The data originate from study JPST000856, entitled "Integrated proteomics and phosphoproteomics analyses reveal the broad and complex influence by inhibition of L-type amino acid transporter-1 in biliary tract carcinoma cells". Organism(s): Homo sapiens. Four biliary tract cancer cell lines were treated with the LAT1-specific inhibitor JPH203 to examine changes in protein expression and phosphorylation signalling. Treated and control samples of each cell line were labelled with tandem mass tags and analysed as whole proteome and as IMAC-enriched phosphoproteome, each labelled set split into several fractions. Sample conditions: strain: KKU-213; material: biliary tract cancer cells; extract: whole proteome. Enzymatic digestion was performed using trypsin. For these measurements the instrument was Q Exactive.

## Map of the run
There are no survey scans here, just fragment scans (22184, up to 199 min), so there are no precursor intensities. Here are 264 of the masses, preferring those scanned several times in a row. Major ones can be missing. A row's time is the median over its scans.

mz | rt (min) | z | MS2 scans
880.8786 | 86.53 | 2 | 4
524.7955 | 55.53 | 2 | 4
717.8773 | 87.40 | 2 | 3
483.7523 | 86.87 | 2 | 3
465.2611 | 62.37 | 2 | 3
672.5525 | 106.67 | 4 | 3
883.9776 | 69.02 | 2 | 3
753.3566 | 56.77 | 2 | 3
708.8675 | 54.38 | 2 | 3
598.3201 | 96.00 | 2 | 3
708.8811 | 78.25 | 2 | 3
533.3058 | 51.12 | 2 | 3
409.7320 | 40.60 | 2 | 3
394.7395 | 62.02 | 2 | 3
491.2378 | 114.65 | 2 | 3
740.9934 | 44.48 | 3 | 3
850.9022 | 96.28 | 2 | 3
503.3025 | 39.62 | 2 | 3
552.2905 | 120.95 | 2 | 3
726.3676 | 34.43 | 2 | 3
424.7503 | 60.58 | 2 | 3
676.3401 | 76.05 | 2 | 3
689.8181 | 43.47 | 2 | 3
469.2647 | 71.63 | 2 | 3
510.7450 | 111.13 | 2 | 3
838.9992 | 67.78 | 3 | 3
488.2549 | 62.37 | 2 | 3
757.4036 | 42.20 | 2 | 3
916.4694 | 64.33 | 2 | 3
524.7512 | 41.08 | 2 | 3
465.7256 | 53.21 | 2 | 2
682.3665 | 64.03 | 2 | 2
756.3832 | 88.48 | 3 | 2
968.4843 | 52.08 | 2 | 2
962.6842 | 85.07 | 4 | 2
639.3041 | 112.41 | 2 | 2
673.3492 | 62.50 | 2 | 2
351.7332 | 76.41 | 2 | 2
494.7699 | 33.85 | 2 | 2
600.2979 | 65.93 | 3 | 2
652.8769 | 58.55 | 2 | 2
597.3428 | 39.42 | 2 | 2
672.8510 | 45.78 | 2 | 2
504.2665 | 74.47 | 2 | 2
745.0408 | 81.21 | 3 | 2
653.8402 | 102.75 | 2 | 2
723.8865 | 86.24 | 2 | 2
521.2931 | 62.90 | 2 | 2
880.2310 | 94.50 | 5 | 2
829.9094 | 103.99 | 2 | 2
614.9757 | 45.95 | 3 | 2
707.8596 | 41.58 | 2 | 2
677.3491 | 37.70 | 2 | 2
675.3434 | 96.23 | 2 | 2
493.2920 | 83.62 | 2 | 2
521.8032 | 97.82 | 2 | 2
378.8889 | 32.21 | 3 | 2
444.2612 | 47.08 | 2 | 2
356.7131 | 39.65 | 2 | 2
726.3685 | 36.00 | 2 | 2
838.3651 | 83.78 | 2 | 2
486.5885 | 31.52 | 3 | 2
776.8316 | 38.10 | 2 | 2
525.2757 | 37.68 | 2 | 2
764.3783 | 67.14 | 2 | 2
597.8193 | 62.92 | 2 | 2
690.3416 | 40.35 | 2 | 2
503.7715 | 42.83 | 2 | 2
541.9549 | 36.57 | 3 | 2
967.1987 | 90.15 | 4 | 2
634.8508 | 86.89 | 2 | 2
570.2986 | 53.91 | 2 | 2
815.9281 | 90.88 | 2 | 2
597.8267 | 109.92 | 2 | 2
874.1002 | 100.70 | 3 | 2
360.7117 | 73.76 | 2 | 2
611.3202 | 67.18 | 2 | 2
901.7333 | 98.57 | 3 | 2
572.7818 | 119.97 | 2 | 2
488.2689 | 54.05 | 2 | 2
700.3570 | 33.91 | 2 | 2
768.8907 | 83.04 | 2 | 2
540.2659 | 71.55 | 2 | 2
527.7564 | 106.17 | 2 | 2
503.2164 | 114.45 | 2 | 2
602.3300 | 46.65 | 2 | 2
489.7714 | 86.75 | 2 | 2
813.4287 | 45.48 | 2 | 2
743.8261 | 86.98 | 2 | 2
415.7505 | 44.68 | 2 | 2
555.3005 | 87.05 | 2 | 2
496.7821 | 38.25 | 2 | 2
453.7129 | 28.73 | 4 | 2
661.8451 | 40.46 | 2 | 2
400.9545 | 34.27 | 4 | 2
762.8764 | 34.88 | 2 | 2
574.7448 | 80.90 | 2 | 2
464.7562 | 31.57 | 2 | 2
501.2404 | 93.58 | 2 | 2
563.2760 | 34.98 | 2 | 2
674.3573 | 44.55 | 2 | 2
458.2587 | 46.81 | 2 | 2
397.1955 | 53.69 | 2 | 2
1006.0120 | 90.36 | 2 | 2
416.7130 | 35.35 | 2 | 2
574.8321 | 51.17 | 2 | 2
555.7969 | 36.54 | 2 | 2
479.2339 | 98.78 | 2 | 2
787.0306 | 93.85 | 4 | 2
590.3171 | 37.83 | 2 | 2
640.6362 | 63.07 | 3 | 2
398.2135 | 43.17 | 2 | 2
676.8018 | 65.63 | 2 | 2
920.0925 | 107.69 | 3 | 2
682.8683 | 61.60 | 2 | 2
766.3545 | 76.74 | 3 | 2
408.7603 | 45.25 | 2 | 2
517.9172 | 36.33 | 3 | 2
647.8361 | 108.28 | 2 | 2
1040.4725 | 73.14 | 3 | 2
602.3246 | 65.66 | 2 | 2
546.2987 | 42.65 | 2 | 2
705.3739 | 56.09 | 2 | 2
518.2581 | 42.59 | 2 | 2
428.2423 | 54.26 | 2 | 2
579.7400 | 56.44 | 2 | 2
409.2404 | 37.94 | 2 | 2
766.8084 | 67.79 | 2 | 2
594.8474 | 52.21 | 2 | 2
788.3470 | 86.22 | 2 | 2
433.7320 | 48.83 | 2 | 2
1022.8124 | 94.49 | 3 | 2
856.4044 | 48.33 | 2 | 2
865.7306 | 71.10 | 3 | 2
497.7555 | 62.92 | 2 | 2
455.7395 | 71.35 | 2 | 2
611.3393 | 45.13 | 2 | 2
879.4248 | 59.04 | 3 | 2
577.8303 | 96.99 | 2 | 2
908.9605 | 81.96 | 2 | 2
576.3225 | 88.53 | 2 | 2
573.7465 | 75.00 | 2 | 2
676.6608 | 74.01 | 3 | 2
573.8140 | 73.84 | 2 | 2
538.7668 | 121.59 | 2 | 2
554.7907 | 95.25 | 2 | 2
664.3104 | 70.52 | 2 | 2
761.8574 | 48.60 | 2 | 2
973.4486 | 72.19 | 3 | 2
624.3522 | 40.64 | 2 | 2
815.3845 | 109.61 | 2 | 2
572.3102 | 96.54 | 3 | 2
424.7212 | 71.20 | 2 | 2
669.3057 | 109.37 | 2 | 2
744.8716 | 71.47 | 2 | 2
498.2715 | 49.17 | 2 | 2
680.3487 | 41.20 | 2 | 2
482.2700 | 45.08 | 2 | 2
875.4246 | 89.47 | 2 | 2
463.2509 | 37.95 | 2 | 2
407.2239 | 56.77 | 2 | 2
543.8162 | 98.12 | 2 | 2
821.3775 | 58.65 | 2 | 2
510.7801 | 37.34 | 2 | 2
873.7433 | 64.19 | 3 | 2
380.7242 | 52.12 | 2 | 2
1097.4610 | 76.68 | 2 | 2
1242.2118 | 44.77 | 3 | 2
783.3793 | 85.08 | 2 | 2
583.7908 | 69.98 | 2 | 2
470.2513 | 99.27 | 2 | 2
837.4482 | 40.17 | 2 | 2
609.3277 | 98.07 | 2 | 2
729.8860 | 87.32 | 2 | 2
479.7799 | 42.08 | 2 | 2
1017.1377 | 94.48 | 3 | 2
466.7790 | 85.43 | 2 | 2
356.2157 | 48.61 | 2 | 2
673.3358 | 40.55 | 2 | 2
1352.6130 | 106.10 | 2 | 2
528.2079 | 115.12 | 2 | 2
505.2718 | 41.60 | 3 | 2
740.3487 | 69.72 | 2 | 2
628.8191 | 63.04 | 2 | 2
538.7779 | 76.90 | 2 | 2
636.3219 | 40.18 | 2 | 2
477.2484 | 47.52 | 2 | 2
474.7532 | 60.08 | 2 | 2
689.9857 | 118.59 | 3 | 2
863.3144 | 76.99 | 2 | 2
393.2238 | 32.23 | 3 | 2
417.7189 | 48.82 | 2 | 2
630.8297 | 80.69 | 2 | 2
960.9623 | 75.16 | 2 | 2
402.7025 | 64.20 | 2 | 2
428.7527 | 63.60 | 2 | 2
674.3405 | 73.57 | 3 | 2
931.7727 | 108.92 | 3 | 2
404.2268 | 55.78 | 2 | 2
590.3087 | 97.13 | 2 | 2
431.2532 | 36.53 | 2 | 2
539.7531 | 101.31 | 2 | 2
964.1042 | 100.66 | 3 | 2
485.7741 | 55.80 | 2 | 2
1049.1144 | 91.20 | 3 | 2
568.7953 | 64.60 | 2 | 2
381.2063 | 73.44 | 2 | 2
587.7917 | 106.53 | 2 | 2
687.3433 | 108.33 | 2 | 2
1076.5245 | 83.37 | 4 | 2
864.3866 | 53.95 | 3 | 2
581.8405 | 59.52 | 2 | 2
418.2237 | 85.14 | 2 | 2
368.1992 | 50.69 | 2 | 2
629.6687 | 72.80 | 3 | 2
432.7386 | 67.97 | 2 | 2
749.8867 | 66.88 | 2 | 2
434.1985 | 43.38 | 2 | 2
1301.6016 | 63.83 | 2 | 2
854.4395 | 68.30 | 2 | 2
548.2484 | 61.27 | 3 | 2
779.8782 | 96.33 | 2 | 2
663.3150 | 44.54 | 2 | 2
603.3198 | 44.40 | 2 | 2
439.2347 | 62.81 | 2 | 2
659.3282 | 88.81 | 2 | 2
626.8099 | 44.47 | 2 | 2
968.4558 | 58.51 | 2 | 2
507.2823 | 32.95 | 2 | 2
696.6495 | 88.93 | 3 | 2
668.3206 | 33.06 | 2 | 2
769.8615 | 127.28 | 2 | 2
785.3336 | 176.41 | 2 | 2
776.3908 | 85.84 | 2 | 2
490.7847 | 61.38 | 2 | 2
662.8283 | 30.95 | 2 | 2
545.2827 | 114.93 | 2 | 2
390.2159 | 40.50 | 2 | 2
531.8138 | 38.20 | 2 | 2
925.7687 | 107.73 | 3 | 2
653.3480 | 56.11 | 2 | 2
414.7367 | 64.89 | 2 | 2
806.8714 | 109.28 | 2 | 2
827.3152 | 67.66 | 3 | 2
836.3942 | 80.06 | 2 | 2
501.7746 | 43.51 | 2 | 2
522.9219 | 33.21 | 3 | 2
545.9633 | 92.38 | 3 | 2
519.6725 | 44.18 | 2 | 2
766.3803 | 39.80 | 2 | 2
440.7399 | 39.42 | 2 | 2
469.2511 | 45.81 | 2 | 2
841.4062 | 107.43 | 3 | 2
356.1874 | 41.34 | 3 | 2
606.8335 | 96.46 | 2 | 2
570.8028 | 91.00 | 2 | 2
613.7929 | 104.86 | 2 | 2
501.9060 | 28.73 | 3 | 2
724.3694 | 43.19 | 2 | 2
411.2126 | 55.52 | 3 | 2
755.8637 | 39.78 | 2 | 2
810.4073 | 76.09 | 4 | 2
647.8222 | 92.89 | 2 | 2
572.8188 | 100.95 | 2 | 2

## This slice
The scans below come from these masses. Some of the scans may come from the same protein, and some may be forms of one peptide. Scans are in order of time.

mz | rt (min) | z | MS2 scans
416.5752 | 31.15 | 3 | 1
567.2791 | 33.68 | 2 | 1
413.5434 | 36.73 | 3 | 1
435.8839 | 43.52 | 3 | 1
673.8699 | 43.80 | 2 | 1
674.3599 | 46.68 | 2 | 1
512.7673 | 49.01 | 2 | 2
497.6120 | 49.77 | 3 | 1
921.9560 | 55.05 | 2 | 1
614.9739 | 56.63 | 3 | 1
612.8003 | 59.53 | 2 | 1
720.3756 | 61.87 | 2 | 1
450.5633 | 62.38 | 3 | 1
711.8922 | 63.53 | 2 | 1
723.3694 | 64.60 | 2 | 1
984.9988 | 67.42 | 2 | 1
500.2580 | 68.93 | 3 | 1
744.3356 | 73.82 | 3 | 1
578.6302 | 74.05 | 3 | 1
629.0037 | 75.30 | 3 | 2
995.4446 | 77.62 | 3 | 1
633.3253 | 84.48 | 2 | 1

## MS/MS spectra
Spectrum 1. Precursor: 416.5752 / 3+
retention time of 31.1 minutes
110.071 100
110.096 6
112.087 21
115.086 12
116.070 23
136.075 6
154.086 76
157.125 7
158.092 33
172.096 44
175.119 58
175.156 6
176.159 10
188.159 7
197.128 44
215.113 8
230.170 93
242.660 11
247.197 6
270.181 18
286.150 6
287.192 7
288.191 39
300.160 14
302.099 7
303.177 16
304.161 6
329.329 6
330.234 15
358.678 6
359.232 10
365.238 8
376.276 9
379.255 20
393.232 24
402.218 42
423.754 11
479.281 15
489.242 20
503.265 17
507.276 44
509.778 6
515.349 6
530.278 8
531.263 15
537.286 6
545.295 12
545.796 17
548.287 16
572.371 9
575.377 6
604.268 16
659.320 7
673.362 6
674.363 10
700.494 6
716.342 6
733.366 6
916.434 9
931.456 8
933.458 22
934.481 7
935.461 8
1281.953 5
Top hit: (tmt)-GDEQGK(tmt)R, 99%
From: Regulator of microtubule dynamics protein 3 (RMDN3, Q96TC7)
Assignments:
- 175.119: y1 +R
- 359.232: y4^2+ +QGK(tmt)
- 423.754: y5^2+ +E
- 287.192: b1 +(tmt)-G
- 402.218: b2 +D
- 531.263: b3 +E
- 659.320: b4 +Q
- 716.342: b5 +G
- 158.092: y1-NH3
- 515.349: y2-NH3
- 572.371: y3-NH3
- 503.265: a3
- 112.087: imm. R-NH3
- 230.170: tag ion

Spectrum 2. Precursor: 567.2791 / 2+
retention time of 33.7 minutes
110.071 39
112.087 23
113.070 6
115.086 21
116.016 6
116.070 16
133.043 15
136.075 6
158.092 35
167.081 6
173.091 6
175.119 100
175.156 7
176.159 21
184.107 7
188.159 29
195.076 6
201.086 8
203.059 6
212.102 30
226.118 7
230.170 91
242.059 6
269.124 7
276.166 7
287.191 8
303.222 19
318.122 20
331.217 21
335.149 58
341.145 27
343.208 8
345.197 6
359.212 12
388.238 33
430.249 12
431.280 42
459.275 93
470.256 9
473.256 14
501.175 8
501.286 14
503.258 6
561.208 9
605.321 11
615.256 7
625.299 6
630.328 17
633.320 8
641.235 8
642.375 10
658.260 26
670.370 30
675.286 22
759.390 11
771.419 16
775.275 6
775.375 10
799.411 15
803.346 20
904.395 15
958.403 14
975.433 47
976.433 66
Top hit: (tmt)-TGAPNEC(cam)R, 90%
From: Netrin-4 (NTN4, Q9HB63)
Assignments:
- 175.119: y1 +R
- 335.149: y2 +C(cam)
- 675.286: y5 +PNE
- 803.346: y7 +GA
- 331.217: b1 +(tmt)-T
- 388.238: b2 +G
- 459.275: b3 +A
- 670.370: b5 +PN
- 799.411: b6 +E
- 158.092: y1-NH3
- 318.122: y2-NH3
- 561.208: y4-NH3
- 658.260: y5-NH3
- 303.222: a1
- 431.280: a3
- 642.375: a5
- 771.419: a6
- 184.107: int. PN-CO
- 212.102: int. PN
- 226.118: int. GAP
- 341.145: int. PNE
- 501.175: int. PNEC(cam)
- 112.087: imm. R-NH3
- 133.043: imm. C(cam)
- 230.170: tag ion

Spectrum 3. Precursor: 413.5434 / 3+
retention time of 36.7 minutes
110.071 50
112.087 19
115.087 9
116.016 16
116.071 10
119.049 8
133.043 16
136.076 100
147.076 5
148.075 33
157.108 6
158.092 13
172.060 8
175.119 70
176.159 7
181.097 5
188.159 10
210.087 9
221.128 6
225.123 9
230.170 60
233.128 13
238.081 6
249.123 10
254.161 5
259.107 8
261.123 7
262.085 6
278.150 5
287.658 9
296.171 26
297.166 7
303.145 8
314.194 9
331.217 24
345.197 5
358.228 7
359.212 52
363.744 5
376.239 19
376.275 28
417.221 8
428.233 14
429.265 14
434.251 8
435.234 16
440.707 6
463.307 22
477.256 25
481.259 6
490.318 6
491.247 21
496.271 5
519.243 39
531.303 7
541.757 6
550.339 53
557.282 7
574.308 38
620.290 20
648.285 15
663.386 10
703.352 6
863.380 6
Top hit: (tmt)-EC(cam)EPYRR, 98%
From: Cell cycle control protein 50A (TMEM30A, Q9NV96)
Assignments:
- 175.119: y1 +R
- 331.217: y2 +R
- 296.171: y4^2+ +PY
- 440.707: y6^2+ +C(cam)E
- 359.212: b1 +(tmt)-E
- 519.243: b2 +C(cam)
- 648.285: b3 +E
- 157.108: y1-H2O
- 158.092: y1-NH3
- 314.194: y2-NH3
- 477.256: y3-NH3
- 574.308: y4-NH3
- 287.658: y4-NH3^2+
- 703.352: y5-NH3
- 863.380: y6-NH3
- 491.247: a2
- 620.290: a3
- 233.128: int. PY-CO
- 261.123: int. PY
- 417.221: int. PYR
- 112.087: imm. R-NH3
- 133.043: imm. C(cam)
- 136.076: imm. Y
- 230.170: tag ion

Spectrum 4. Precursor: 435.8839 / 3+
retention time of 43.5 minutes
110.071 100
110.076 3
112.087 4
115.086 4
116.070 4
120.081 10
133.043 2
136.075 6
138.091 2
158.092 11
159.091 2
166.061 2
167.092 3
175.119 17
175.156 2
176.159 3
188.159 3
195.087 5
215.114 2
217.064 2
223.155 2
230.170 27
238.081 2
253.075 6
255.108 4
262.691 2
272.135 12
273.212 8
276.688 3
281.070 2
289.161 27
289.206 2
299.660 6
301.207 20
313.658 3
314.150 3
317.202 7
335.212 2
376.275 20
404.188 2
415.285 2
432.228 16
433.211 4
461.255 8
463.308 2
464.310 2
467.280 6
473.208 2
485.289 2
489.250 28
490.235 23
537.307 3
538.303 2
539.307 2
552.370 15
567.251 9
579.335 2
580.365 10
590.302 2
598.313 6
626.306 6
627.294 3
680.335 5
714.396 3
Top hit: (tmt)-SN(deam)GHIYDNR, 99%
From: UDP-N-acetylglucosamine--peptide N-acetylglucosaminyltransferase 110 kDa subunit (OGT, O15294)
Assignments:
- 175.119: y1 +R
- 289.161: y2 +N
- 404.188: y3 +D
- 567.251: y4 +Y
- 680.335: y5 +I
- 317.202: b1 +(tmt)-S
- 432.228: b2 +N(deam)
- 489.250: b3 +G
- 626.306: b4 +H
- 313.658: b4^2+
- 158.092: y1-NH3
- 272.135: y2-NH3
- 289.206: a1
- 461.255: a3
- 598.313: a4
- 167.092: int. GH-CO
- 195.087: int. GH
- 110.071: imm. H
- 112.087: imm. R-NH3
- 136.075: imm. Y
- 230.170: tag ion

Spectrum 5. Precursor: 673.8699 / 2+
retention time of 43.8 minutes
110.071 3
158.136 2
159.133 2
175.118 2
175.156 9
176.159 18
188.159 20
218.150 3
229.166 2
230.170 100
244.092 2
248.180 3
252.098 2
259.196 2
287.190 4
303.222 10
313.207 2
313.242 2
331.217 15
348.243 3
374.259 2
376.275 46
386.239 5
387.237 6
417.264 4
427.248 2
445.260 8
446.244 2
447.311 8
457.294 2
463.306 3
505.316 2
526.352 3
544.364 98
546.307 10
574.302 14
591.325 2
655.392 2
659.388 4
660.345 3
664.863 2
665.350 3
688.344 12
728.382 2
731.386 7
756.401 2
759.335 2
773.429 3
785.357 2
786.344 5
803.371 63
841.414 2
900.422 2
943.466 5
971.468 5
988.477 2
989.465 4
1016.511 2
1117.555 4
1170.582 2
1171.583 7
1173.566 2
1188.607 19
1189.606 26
Top hit: (tmt)-TNENDPAK(tmt), 99%
From: Small ribosomal subunit protein mS29 (DAP3, P51398)
Assignments:
- 376.275: y1 +K(tmt)
- 447.311: y2 +A
- 544.364: y3 +P
- 659.388: y4 +D
- 773.429: y5 +N
- 1016.511: y7 +NE
- 331.217: b1 +(tmt)-T
- 445.260: b2 +N
- 574.302: b3 +E
- 688.344: b4 +N
- 803.371: b5 +D
- 900.422: b6 +P
- 971.468: b7 +A
- 526.352: y3-H2O
- 756.401: y5-NH3
- 427.248: b2-H2O
- 785.357: b5-H2O
- 786.344: b5-NH3
- 303.222: a1
- 417.264: a2
- 546.307: a3
- 660.345: a4
- 943.466: a7
- 664.863: parent-H2O^2+
- 665.350: parent-NH3^2+
- 244.092: int. NE
- 230.170: tag ion

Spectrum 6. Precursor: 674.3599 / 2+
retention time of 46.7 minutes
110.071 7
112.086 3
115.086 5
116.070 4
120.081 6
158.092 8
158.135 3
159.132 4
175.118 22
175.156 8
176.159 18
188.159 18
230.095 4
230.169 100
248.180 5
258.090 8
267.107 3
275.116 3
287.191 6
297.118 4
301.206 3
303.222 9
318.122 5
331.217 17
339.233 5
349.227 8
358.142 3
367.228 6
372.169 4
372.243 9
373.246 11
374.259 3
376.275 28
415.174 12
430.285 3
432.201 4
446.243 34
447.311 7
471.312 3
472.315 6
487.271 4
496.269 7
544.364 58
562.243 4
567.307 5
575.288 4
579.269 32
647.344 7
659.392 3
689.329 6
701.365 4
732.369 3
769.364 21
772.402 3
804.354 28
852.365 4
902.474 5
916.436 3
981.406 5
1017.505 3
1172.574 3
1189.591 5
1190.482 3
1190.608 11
Against scan 5, this peptide measures about 0.98 Da heavier. Recurring here: scan 5's b1, y1, y2, y3 and y4. Moved by the same mass: scan 5's b2 to 446.243, b3 to 575.288, b4 to 689.329, b5 to 804.354, y7 to 1017.505.
Top hit: (tmt)-TN(deam)ENDPAK(tmt), 99%
From: Small ribosomal subunit protein mS29 (DAP3, P51398)
Assignments:
- 376.275: y1 +K(tmt)
- 447.311: y2 +A
- 544.364: y3 +P
- 659.392: y4 +D
- 902.474: y6 +EN
- 1017.505: y7 +N(deam)
- 331.217: b1 +(tmt)-T
- 446.243: b2 +N(deam)
- 575.288: b3 +E
- 689.329: b4 +N
- 804.354: b5 +D
- 430.285: y2-NH3
- 303.222: a1
- 230.169: tag ion

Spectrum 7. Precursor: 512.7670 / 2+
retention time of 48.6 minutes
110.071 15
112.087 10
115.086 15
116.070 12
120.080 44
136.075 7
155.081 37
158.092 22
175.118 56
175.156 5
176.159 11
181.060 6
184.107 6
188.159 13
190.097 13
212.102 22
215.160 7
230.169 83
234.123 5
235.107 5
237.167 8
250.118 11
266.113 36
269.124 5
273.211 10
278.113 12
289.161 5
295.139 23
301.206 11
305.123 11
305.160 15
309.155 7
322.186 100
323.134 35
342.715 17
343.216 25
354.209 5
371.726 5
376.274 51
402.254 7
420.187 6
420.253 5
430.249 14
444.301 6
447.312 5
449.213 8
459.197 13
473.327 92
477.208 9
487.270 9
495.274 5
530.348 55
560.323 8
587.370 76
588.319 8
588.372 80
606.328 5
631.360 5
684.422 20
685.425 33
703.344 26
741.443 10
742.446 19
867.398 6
Top hit: (tmt)-AEGTN(deam)FR, 99%
From: Programmed cell death 6-interacting protein (PDCD6IP, Q8WUM4)
Assignments:
- 175.118: y1 +R
- 322.186: y2 +F
- 301.206: b1 +(tmt)-A
- 430.249: b2 +E
- 487.270: b3 +G
- 588.319: b4 +T
- 703.344: b5 +N(deam)
- 158.092: y1-NH3
- 305.160: y2-NH3
- 420.187: y3-NH3
- 273.211: a1
- 402.254: a2
- 560.323: a4
- 112.087: imm. R-NH3
- 120.080: imm. F
- 230.169: tag ion

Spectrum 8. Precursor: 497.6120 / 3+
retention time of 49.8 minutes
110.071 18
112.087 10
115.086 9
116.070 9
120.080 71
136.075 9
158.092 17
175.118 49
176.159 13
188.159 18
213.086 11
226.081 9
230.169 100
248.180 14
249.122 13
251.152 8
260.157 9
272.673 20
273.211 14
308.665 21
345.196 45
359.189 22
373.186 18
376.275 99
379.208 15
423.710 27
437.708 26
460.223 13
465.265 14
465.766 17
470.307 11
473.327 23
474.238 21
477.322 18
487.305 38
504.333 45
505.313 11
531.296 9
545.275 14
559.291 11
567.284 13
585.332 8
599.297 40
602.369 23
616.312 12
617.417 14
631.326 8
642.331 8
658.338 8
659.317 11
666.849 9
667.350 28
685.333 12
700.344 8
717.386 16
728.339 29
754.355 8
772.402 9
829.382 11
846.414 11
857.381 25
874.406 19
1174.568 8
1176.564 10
Top hit: (tmt)-DRDEEIQK(tmt), 99%
From: Golgin subfamily A member 5 (GOLGA5, Q8TBA6)
Assignments:
- 376.275: y1 +K(tmt)
- 504.333: y2 +Q
- 617.417: y3 +I
- 345.196: b1 +(tmt)-D
- 251.152: b2^2+ +R
- 308.665: b3^2+ +D
- 373.186: b4^2+ +E
- 874.406: b5 +E
- 437.708: b5^2+
- 487.305: y2-NH3
- 599.297: b3-NH3
- 728.339: b4-NH3
- 857.381: b5-NH3
- 846.414: a5
- 112.087: imm. R-NH3
- 230.169: tag ion

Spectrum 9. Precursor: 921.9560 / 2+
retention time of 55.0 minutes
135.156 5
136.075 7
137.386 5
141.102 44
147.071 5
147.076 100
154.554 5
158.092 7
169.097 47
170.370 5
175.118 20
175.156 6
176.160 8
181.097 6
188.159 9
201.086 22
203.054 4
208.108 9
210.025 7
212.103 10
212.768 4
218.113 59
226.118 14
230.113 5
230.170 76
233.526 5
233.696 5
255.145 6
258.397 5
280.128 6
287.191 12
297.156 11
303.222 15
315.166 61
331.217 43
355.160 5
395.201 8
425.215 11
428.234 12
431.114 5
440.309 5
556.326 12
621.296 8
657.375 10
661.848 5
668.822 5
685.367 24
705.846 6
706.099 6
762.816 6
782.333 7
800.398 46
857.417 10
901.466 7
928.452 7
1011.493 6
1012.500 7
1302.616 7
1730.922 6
Top hit: (tmt)-TPQEN(deam)GATAGSGVQPAQ, 99%
From: 1-acyl-sn-glycerol-3-phosphate acyltransferase beta (AGPAT2, O15120)
Assignments:
- 147.076: y1 +Q
- 218.113: y2 +A
- 315.166: y3 +P
- 331.217: b1 +(tmt)-T
- 556.326: b3 +PQ
- 685.367: b4 +E
- 800.398: b5 +N(deam)
- 857.417: b6 +G
- 928.452: b7 +A
- 201.086: y2-NH3
- 297.156: y3-H2O
- 425.215: y4-H2O
- 1011.493: b8-H2O
- 303.222: a1
- 657.375: a4
- 141.102: int. PA-CO
- 169.097: int. PA
- 212.103: int. GAT-H2O
- 226.118: int. PQ
- 230.113: int. GAT
- 355.160: int. PQE
- 230.170: tag ion
- 1012.500: b8-H2O isotope

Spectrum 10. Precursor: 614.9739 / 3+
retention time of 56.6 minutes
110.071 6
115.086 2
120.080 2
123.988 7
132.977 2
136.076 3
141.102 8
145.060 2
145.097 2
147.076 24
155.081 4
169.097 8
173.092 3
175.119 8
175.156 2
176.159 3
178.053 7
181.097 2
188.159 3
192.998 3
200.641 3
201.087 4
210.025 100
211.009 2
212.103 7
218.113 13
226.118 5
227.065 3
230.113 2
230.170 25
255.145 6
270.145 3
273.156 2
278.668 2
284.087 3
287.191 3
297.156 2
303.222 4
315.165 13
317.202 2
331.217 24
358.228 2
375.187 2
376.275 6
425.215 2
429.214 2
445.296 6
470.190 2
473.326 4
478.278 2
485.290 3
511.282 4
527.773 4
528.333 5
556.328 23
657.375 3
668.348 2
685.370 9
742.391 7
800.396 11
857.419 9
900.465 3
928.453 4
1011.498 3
The same neutral mass as scan 9, at another charge, but 2 min later. Recurring here: that scan's b3, b4, b5, b6, b7, y1, y2 and y3.
Top hit: (tmt)-TPQEN(deam)GATAGSGVQPAQ, 99%
From: 1-acyl-sn-glycerol-3-phosphate acyltransferase beta (AGPAT2, O15120)
Assignments:
- 147.076: y1 +Q
- 218.113: y2 +A
- 315.165: y3 +P
- 331.217: b1 +(tmt)-T
- 556.328: b3 +PQ
- 685.370: b4 +E
- 800.396: b5 +N(deam)
- 857.419: b6 +G
- 928.453: b7 +A
- 201.087: y2-NH3
- 297.156: y3-H2O
- 425.215: y4-H2O
- 668.348: b4-NH3
- 1011.498: b8-H2O
- 303.222: a1
- 528.333: a3
- 657.375: a4
- 900.465: a7
- 212.103: int. GAT-H2O
- 230.113: int. GAT
- 470.190: int. PQEN(deam)
- 230.170: tag ion

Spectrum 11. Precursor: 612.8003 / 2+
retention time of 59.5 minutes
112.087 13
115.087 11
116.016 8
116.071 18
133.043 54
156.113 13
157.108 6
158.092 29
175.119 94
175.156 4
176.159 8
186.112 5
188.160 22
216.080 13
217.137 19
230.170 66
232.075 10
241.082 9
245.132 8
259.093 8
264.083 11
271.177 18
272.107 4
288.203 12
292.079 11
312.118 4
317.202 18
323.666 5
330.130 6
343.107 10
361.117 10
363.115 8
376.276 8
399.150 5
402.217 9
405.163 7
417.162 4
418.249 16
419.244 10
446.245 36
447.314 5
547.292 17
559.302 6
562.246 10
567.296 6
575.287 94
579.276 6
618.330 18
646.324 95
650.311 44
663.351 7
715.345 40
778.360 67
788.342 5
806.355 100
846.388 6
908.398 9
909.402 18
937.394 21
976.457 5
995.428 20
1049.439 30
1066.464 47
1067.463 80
Top hit: (tmt)-SEEAC(cam)MLR, 99%
From: Kunitz-type protease inhibitor 2 (SPINT2, O43291)
Assignments:
- 175.119: y1 +R
- 288.203: y2 +L
- 419.244: y3 +M
- 579.276: y4 +C(cam)
- 650.311: y5 +A
- 908.398: y7 +EE
- 317.202: b1 +(tmt)-S
- 446.245: b2 +E
- 575.287: b3 +E
- 646.324: b4 +A
- 806.355: b5 +C(cam)
- 937.394: b6 +M
- 157.108: y1-H2O
- 158.092: y1-NH3
- 271.177: y2-NH3
- 402.217: y3-NH3
- 562.246: y4-NH3
- 788.342: b5-H2O
- 418.249: a2
- 547.292: a3
- 618.330: a4
- 778.360: a5
- 909.402: a6
- 217.137: int. ML-CO
- 232.075: int. AC(cam)
- 241.082: int. EE-H2O
- 245.132: int. ML
- 259.093: int. EE
- 264.083: int. C(cam)M-CO
- 292.079: int. C(cam)M
- 312.118: int. EEA-H2O
- 330.130: int. EEA
- 343.107: int. EAC(cam)-H2O
- 361.117: int. EAC(cam)
- 363.115: int. AC(cam)M
- 405.163: int. C(cam)ML
- 112.087: imm. R-NH3
- 133.043: imm. C(cam)
- 230.170: tag ion

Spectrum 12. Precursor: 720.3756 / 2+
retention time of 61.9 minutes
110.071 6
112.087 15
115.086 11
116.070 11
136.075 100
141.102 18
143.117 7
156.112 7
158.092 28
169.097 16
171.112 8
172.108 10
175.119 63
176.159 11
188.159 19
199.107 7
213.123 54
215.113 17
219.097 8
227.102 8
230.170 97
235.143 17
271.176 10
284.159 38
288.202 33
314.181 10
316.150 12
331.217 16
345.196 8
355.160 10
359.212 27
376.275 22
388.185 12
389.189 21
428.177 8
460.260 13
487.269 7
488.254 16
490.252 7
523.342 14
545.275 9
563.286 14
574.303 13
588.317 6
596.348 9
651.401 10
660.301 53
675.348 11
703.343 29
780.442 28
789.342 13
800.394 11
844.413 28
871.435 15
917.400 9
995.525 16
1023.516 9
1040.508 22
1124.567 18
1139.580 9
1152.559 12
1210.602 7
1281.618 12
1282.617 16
Top hit: (tmt)-EEGN(deam)EQFK(tmt), 99%
From: Tetratricopeptide repeat protein 1 (TTC1, Q99614)
Assignments:
- 376.275: y1 +K(tmt)
- 523.342: y2 +F
- 651.401: y3 +Q
- 780.442: y4 +E
- 359.212: b1 +(tmt)-E
- 488.254: b2 +E
- 545.275: b3 +G
- 660.301: b4 +N(deam)
- 789.342: b5 +E
- 917.400: b6 +Q
- 331.217: a1
- 460.260: a2
- 230.170: tag ion

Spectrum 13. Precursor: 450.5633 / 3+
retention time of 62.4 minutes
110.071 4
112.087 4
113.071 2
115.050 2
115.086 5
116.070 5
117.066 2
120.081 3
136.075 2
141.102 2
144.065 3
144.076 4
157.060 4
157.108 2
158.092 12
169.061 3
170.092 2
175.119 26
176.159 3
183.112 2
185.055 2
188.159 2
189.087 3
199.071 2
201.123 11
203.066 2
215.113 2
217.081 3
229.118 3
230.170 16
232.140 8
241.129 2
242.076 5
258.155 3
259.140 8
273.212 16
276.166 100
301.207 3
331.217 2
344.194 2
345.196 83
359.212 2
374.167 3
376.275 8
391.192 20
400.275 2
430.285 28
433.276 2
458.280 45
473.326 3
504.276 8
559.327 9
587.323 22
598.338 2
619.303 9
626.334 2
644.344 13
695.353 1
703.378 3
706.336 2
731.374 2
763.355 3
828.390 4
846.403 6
Top hit: (tmt)-DLEGSDIDTR, 99%
From: Exportin-2 (CSE1L, P55060)
Assignments:
- 175.119: y1 +R
- 276.166: y2 +T
- 391.192: y3 +D
- 504.276: y4 +I
- 619.303: y5 +D
- 706.336: y6 +S
- 763.355: y7 +G
- 345.196: b1 +(tmt)-D
- 458.280: b2 +L
- 587.323: b3 +E
- 644.344: b4 +G
- 731.374: b5 +S
- 846.403: b6 +D
- 157.108: y1-H2O
- 158.092: y1-NH3
- 258.155: y2-H2O
- 259.140: y2-NH3
- 374.167: y3-NH3
- 626.334: b4-H2O
- 828.390: b6-H2O
- 430.285: a2
- 559.327: a3
- 703.378: a5
- 185.055: int. SD-H2O
- 189.087: int. DT-CO
- 199.071: int. DT-H2O
- 201.123: int. DI-CO
- 203.066: int. SD
- 217.081: int. DT
- 229.118: int. DI
- 112.087: imm. R-NH3
- 230.170: tag ion

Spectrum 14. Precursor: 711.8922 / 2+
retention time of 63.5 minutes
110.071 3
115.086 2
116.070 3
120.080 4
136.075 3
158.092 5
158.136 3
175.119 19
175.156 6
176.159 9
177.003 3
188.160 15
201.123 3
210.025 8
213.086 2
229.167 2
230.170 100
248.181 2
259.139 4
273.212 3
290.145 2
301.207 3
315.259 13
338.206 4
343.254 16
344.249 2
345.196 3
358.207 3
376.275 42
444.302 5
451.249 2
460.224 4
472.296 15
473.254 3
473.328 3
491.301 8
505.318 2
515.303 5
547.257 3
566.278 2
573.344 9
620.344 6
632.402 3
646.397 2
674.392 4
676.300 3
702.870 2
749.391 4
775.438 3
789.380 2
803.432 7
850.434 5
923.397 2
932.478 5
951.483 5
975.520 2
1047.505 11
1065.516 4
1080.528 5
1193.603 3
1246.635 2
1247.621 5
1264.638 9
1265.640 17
Top hit: (tmt)-LETTEEDK(tmt), 99%
From: tRNA methyltransferase 10 homolog C (TRMT10C, Q7L0Y3)
Assignments:
- 376.275: y1 +K(tmt)
- 491.301: y2 +D
- 620.344: y3 +E
- 749.391: y4 +E
- 850.434: y5 +T
- 951.483: y6 +T
- 1080.528: y7 +E
- 343.254: b1 +(tmt)-L
- 472.296: b2 +E
- 573.344: b3 +T
- 674.392: b4 +T
- 803.432: b5 +E
- 932.478: b6 +E
- 1047.505: b7 +D
- 315.259: a1
- 444.302: a2
- 646.397: a4
- 775.438: a5
- 230.170: tag ion

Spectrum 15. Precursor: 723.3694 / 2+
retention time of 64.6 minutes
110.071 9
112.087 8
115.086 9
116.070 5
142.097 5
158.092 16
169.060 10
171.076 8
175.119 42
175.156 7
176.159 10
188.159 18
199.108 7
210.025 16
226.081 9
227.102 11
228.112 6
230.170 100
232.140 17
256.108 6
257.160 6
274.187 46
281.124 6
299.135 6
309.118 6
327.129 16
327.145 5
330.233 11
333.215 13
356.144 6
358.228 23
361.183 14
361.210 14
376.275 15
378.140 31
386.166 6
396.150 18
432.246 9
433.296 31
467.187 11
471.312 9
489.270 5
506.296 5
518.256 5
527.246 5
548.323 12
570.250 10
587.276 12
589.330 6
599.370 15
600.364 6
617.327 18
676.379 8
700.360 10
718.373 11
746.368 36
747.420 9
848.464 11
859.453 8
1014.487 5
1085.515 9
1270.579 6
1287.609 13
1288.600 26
Top hit: (tmt)-MAGQEIPEEGR, 99%
From: WW domain-binding protein 11 (WBP11, Q9Y2W2)
Assignments:
- 175.119: y1 +R
- 232.140: y2 +G
- 361.183: y3 +E
- 587.276: y5 +PE
- 700.360: y6 +I
- 1014.487: y9 +GQE
- 1085.515: y10 +A
- 361.210: b1 +(tmt)-M
- 432.246: b2 +A
- 489.270: b3 +G
- 617.327: b4 +Q
- 746.368: b5 +E
- 859.453: b6 +I
- 158.092: y1-NH3
- 570.250: y5-NH3
- 333.215: a1
- 589.330: a4
- 718.373: a5
- 356.144: int. PEE
- 386.166: int. AGQE
- 112.087: imm. R-NH3
- 230.170: tag ion

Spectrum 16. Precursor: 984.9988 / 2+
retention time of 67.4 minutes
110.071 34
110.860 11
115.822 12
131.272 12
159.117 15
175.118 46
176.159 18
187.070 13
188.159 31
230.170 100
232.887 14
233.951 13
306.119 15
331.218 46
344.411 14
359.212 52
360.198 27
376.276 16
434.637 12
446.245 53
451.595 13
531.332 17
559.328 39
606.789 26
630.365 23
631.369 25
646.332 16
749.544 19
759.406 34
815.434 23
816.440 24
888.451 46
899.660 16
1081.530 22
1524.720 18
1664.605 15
Top hit: (tmt)-ESLAEEHEGLVGEGQR, 99%
From: Cleavage and polyadenylation specificity factor subunit 1 (CPSF1, Q10570)
Assignments:
- 175.118: y1 +R
- 360.198: y3 +GQ
- 815.434: y8
- 1081.530: y10 +HE
- 359.212: b1 +(tmt)-E
- 446.245: b2 +S
- 559.328: b3 +L
- 630.365: b4 +A
- 759.406: b5 +E
- 888.451: b6 +E
- 331.218: a1
- 531.332: a3
- 187.070: int. EG
- 110.071: imm. H
- 230.170: tag ion
- 816.440: y8 isotope

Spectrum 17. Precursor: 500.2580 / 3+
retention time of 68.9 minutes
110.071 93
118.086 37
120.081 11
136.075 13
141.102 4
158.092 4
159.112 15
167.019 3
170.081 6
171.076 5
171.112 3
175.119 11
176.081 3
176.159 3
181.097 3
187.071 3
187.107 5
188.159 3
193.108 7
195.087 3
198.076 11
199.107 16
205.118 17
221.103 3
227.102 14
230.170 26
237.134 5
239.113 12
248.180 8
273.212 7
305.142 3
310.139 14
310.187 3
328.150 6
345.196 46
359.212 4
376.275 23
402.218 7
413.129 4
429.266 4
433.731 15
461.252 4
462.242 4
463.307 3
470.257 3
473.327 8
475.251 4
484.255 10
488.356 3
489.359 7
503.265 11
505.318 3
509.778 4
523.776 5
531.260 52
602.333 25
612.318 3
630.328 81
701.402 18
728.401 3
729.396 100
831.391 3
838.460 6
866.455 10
Top hit: (tmt)-N(deam)GEVVHTPETSV, 99%
From: Monocarboxylate transporter 4 (SLC16A3, O15427)
Assignments:
- 118.086: y1 +V
- 205.118: y2 +S
- 345.196: b1 +(tmt)-N(deam)
- 402.218: b2 +G
- 531.260: b3 +E
- 630.328: b4 +V
- 729.396: b5 +V
- 866.455: b6 +H
- 433.731: b6^2+
- 484.255: b7^2+ +T
- 187.107: y2-H2O
- 612.318: b4-H2O
- 475.251: b7-H2O^2+
- 523.776: b8-H2O^2+
- 503.265: a3
- 602.333: a4
- 701.402: a5
- 838.460: a6
- 171.112: int. TP-CO
- 181.097: int. TP-H2O
- 187.071: int. GE
- 199.107: int. TP
- 221.103: int. HT-H2O
- 227.102: int. PE
- 237.134: int. VH
- 239.113: int. HT
- 310.139: int. TPE-H2O
- 328.150: int. TPE
- 110.071: imm. H
- 230.170: tag ion

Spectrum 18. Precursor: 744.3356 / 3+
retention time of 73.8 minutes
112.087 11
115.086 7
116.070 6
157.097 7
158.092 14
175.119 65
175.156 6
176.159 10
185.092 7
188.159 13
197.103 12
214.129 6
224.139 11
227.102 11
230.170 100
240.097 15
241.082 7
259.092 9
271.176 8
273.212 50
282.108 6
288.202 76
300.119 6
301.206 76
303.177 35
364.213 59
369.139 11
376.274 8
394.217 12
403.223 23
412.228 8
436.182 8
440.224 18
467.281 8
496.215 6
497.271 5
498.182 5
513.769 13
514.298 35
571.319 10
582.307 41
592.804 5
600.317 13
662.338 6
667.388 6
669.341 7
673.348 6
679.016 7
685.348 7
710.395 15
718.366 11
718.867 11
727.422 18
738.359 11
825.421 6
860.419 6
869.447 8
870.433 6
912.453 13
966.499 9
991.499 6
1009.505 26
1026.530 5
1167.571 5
Top hit: (tmt)-APSDS(ph)S(ph)LGTPSDGRPELR, 90%; (tmt)-APS(ph)DSS(ph)LGTPSDGRPELR, 5%
The site of the modification is ambiguous.
From: Cdc42-interacting protein 4 (TRIP10, Q15642)
Assignments (top candidate):
- 175.119: y1 +R
- 288.202: y2 +L
- 514.298: y4 +PE
- 727.422: y6 +GR
- 364.213: y6^2+
- 1026.530: y9 +PSD
- 513.769: y9^2+
- 592.804: y11^2+ +GT
- 301.206: b1 +(tmt)-A
- 600.317: b4 +PSD
- 158.092: y1-NH3
- 271.176: y2-NH3
- 497.271: y4-NH3
- 710.395: y6-NH3
- 825.421: y7-NH3
- 912.453: y8-NH3
- 1009.505: y9-NH3
- 1167.571: y11-NH3
- 467.281: b3-H2O
- 582.307: b4-H2O
- 669.341: b5-H3PO4
- 273.212: a1
- 157.097: int. PS-CO
- 185.092: int. PS
- 214.129: int. GR
- 227.102: int. PE
- 282.108: int. PSD-H2O
- 300.119: int. PSD
- 440.224: int. GRPE
- 112.087: imm. R-NH3
- 230.170: tag ion

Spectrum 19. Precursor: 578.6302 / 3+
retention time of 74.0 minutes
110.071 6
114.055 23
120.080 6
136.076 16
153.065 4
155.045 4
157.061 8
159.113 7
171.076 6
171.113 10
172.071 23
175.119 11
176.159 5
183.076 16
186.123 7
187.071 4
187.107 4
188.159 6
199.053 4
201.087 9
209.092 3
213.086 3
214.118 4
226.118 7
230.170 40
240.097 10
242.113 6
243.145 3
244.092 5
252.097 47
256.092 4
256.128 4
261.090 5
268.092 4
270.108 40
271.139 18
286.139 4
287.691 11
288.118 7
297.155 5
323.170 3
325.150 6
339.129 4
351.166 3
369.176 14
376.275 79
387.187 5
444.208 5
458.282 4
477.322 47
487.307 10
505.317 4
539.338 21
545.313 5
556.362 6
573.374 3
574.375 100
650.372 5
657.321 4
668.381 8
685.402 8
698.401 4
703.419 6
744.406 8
Top hit: (ac)-ASSVGNVADSTEPTK(tmt), 99%
From: UDP-N-acetylglucosamine--peptide N-acetylglucosaminyltransferase 110 kDa subunit (OGT, O15294)
Assignments:
- 376.275: y1 +K(tmt)
- 477.322: y2 +T
- 574.375: y3 +P
- 287.691: y3^2+
- 703.419: y4 +E
- 114.055: b1 +(ac)-A
- 201.087: b2 +S
- 288.118: b3 +S
- 387.187: b4 +V
- 444.208: b5 +G
- 657.321: b7 +NV
- 556.362: y3-H2O
- 685.402: y4-H2O
- 183.076: b2-H2O
- 270.108: b3-H2O
- 369.176: b4-H2O
- 159.113: int. SV-CO
- 171.113: int. VA
- 172.071: int. GN
- 186.123: int. NV-CO
- 187.071: int. AD
- 187.107: int. SV
- 214.118: int. NV
- 271.139: int. VGN
- 286.139: int. VAD
- 230.170: tag ion

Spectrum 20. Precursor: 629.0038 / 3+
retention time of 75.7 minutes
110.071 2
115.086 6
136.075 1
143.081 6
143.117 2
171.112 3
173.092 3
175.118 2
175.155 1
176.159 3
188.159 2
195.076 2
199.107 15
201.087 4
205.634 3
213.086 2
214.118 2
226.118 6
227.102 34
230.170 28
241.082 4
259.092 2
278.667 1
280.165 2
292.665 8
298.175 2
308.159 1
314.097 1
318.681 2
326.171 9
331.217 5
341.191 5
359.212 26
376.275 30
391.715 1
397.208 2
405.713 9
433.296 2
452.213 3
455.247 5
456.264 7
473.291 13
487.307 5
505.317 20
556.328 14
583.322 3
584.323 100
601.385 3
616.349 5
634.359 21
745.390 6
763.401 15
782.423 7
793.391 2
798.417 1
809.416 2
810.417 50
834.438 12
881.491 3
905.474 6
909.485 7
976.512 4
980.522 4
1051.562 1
Top hit: (tmt)-EPQPEVAAAEEEK(tmt), 99%
From: Monocarboxylate transporter 4 (SLC16A3, O15427)
Assignments:
- 376.275: y1 +K(tmt)
- 505.317: y2 +E
- 634.359: y3 +E
- 763.401: y4 +E
- 834.438: y5 +A
- 905.474: y6 +A
- 976.512: y7 +A
- 359.212: b1 +(tmt)-E
- 456.264: b2 +P
- 584.323: b3 +Q
- 810.417: b5 +PE
- 909.485: b6 +V
- 980.522: b7 +A
- 1051.562: b8 +A
- 487.307: y2-H2O
- 616.349: y3-H2O
- 745.390: y4-H2O
- 793.391: b5-NH3
- 331.217: a1
- 556.328: a3
- 782.423: a5
- 881.491: a6
- 115.086: int. AA-CO
- 143.081: int. AA
- 143.117: int. VA-CO
- 171.112: int. VA
- 173.092: int. AE-CO
- 199.107: int. PE-CO
- 201.087: int. AE
- 214.118: int. AAA
- 226.118: int. PQ
- 227.102: int. PE
- 241.082: int. EE-H2O
- 259.092: int. EE
- 308.159: int. PEV-H2O
- 326.171: int. PEV
- 397.208: int. PEVA
- 452.213: int. PQPE
- 230.170: tag ion

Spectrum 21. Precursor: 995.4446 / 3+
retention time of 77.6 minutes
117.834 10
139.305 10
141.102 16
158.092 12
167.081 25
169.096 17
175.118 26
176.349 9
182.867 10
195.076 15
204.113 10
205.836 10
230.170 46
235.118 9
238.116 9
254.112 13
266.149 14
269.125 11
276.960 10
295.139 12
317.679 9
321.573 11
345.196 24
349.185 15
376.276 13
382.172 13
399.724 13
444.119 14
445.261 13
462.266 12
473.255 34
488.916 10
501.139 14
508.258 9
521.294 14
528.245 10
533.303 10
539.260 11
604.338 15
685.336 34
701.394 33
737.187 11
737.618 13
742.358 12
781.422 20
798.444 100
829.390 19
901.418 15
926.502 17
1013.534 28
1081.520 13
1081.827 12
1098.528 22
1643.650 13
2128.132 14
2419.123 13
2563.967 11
Top hit: (tmt)-DQPDGSSLS(ph)PAQS(ph)PSQSQPPAASSLR, 50%; (tmt)-DQPDGSS(ph)LSPAQS(ph)PSQSQPPAASSLR, 20%; (tmt)-DQPDGSSLS(ph)PAQSPS(ph)QSQPPAASSLR, 15%; (tmt)-DQPDGSS(ph)LSPAQSPS(ph)QSQPPAASSLR, 5%
The site of the modification is ambiguous.
From: Myosin phosphatase Rho-interacting protein (MPRIP, Q6WCQ1)
Assignments (top candidate):
- 175.118: y1 +R
- 462.266: y4 +SSL
- 533.303: y5 +A
- 604.338: y6 +A
- 701.394: y7 +P
- 798.444: y8 +P
- 399.724: y8^2+
- 926.502: y9 +Q
- 1013.534: y10 +S
- 345.196: b1 +(tmt)-D
- 473.255: b2 +Q
- 685.336: b4 +PD
- 742.358: b5 +G
- 829.390: b6 +S
- 158.092: y1-NH3
- 781.422: y8-NH3
- 1098.528: b9-H3PO4
- 445.261: a2
- 141.102: int. PA-CO
- 169.096: int. PA
- 266.149: int. PPA
- 230.170: tag ion

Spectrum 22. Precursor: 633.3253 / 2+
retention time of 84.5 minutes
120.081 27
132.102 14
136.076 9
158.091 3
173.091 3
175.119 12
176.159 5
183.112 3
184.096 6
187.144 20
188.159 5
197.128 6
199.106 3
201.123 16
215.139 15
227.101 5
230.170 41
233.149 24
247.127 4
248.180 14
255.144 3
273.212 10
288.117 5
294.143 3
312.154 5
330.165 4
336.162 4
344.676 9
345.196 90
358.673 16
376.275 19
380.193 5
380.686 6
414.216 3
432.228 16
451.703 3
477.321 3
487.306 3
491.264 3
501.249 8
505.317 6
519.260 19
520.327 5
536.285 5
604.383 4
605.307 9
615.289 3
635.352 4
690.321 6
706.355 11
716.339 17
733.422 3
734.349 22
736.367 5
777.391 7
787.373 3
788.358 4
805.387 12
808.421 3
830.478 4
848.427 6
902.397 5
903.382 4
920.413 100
Top hit: (tmt)-N(deam)SSNTADITI, 99%
From: Cell cycle control protein 50A (TMEM30A, Q9NV96)
Assignments:
- 132.102: y1 +I
- 233.149: y2 +T
- 345.196: b1 +(tmt)-N(deam)
- 432.228: b2 +S
- 519.260: b3 +S
- 734.349: b5 +NT
- 805.387: b6 +A
- 920.413: b7 +D
- 215.139: y2-H2O
- 414.216: b2-H2O
- 501.249: b3-H2O
- 615.289: b4-H2O
- 716.339: b5-H2O
- 787.373: b6-H2O
- 788.358: b6-NH3
- 902.397: b7-H2O
- 903.382: b7-NH3
- 491.264: a3
- 706.355: a5
- 777.391: a6
- 173.091: int. TA
- 288.117: int. TAD
- 312.154: int. DIT-H2O
- 330.165: int. DIT
- 230.170: tag ion

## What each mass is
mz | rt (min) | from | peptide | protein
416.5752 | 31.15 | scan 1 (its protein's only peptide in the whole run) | (tmt)-GDEQGK(tmt)R | RMDN3 (rests on one peptide)
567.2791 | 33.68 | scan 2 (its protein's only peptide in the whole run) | (tmt)-TGAPNEC(cam)R | NTN4 (rests on one peptide)
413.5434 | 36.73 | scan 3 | (tmt)-EC(cam)EPYRR | TMEM30A
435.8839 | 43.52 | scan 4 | (tmt)-SN(deam)GHIYDNR | OGT
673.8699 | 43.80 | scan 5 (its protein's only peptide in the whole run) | (tmt)-TNENDPAK(tmt) | DAP3 (rests on one peptide)
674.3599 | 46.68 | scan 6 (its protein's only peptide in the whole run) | (tmt)-TN(deam)ENDPAK(tmt) | DAP3 (rests on one peptide)
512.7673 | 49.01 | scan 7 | (tmt)-AEGTN(deam)FR | PDCD6IP
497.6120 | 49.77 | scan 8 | (tmt)-DRDEEIQK(tmt) | GOLGA5
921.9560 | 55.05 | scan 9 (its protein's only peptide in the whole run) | (tmt)-TPQEN(deam)GATAGSGVQPAQ | AGPAT2 (rests on one peptide)
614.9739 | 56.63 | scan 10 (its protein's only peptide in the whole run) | (tmt)-TPQEN(deam)GATAGSGVQPAQ | AGPAT2 (rests on one peptide)
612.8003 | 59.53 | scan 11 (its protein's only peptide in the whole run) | (tmt)-SEEAC(cam)MLR | SPINT2 (rests on one peptide)
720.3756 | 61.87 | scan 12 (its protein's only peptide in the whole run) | (tmt)-EEGN(deam)EQFK(tmt) | TTC1 (rests on one peptide)
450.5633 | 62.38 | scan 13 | (tmt)-DLEGSDIDTR | CSE1L
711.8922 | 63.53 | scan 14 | (tmt)-LETTEEDK(tmt) | TRMT10C
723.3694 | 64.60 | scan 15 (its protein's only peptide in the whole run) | (tmt)-MAGQEIPEEGR | WBP11 (rests on one peptide)
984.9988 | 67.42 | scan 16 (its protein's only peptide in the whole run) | (tmt)-ESLAEEHEGLVGEGQR | CPSF1 (rests on one peptide)
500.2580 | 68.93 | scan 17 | (tmt)-N(deam)GEVVHTPETSV | SLC16A3
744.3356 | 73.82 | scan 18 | (tmt)-APSDS(ph)S(ph)LGTPSDGRPELR (site uncertain) | TRIP10
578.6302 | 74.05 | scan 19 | (ac)-ASSVGNVADSTEPTK(tmt) | OGT
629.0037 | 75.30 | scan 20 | (tmt)-EPQPEVAAAEEEK(tmt) | SLC16A3
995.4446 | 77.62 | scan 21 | (tmt)-DQPDGSSLS(ph)PAQS(ph)PSQSQPPAASSLR (site uncertain) | MPRIP
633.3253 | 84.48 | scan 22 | (tmt)-N(deam)SSNTADITI | TMEM30A

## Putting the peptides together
- Scans 3 and 22: 2 peptides of Cell cycle control protein 50A (TMEM30A, Q9NV96). These scans cover residues 156-162 and 352-361 of its 361 residues.
- Scans 4 and 19: 2 peptides of UDP-N-acetylglucosamine--peptide N-acetylglucosaminyltransferase 110 kDa subunit (OGT, O15294). These scans cover residues 2-16 and 725-733 of its 1046 residues.
- Scans 17 and 20: 2 peptides of Monocarboxylate transporter 4 (SLC16A3, O15427). These scans cover residues 416-428 and 454-465 of its 465 residues.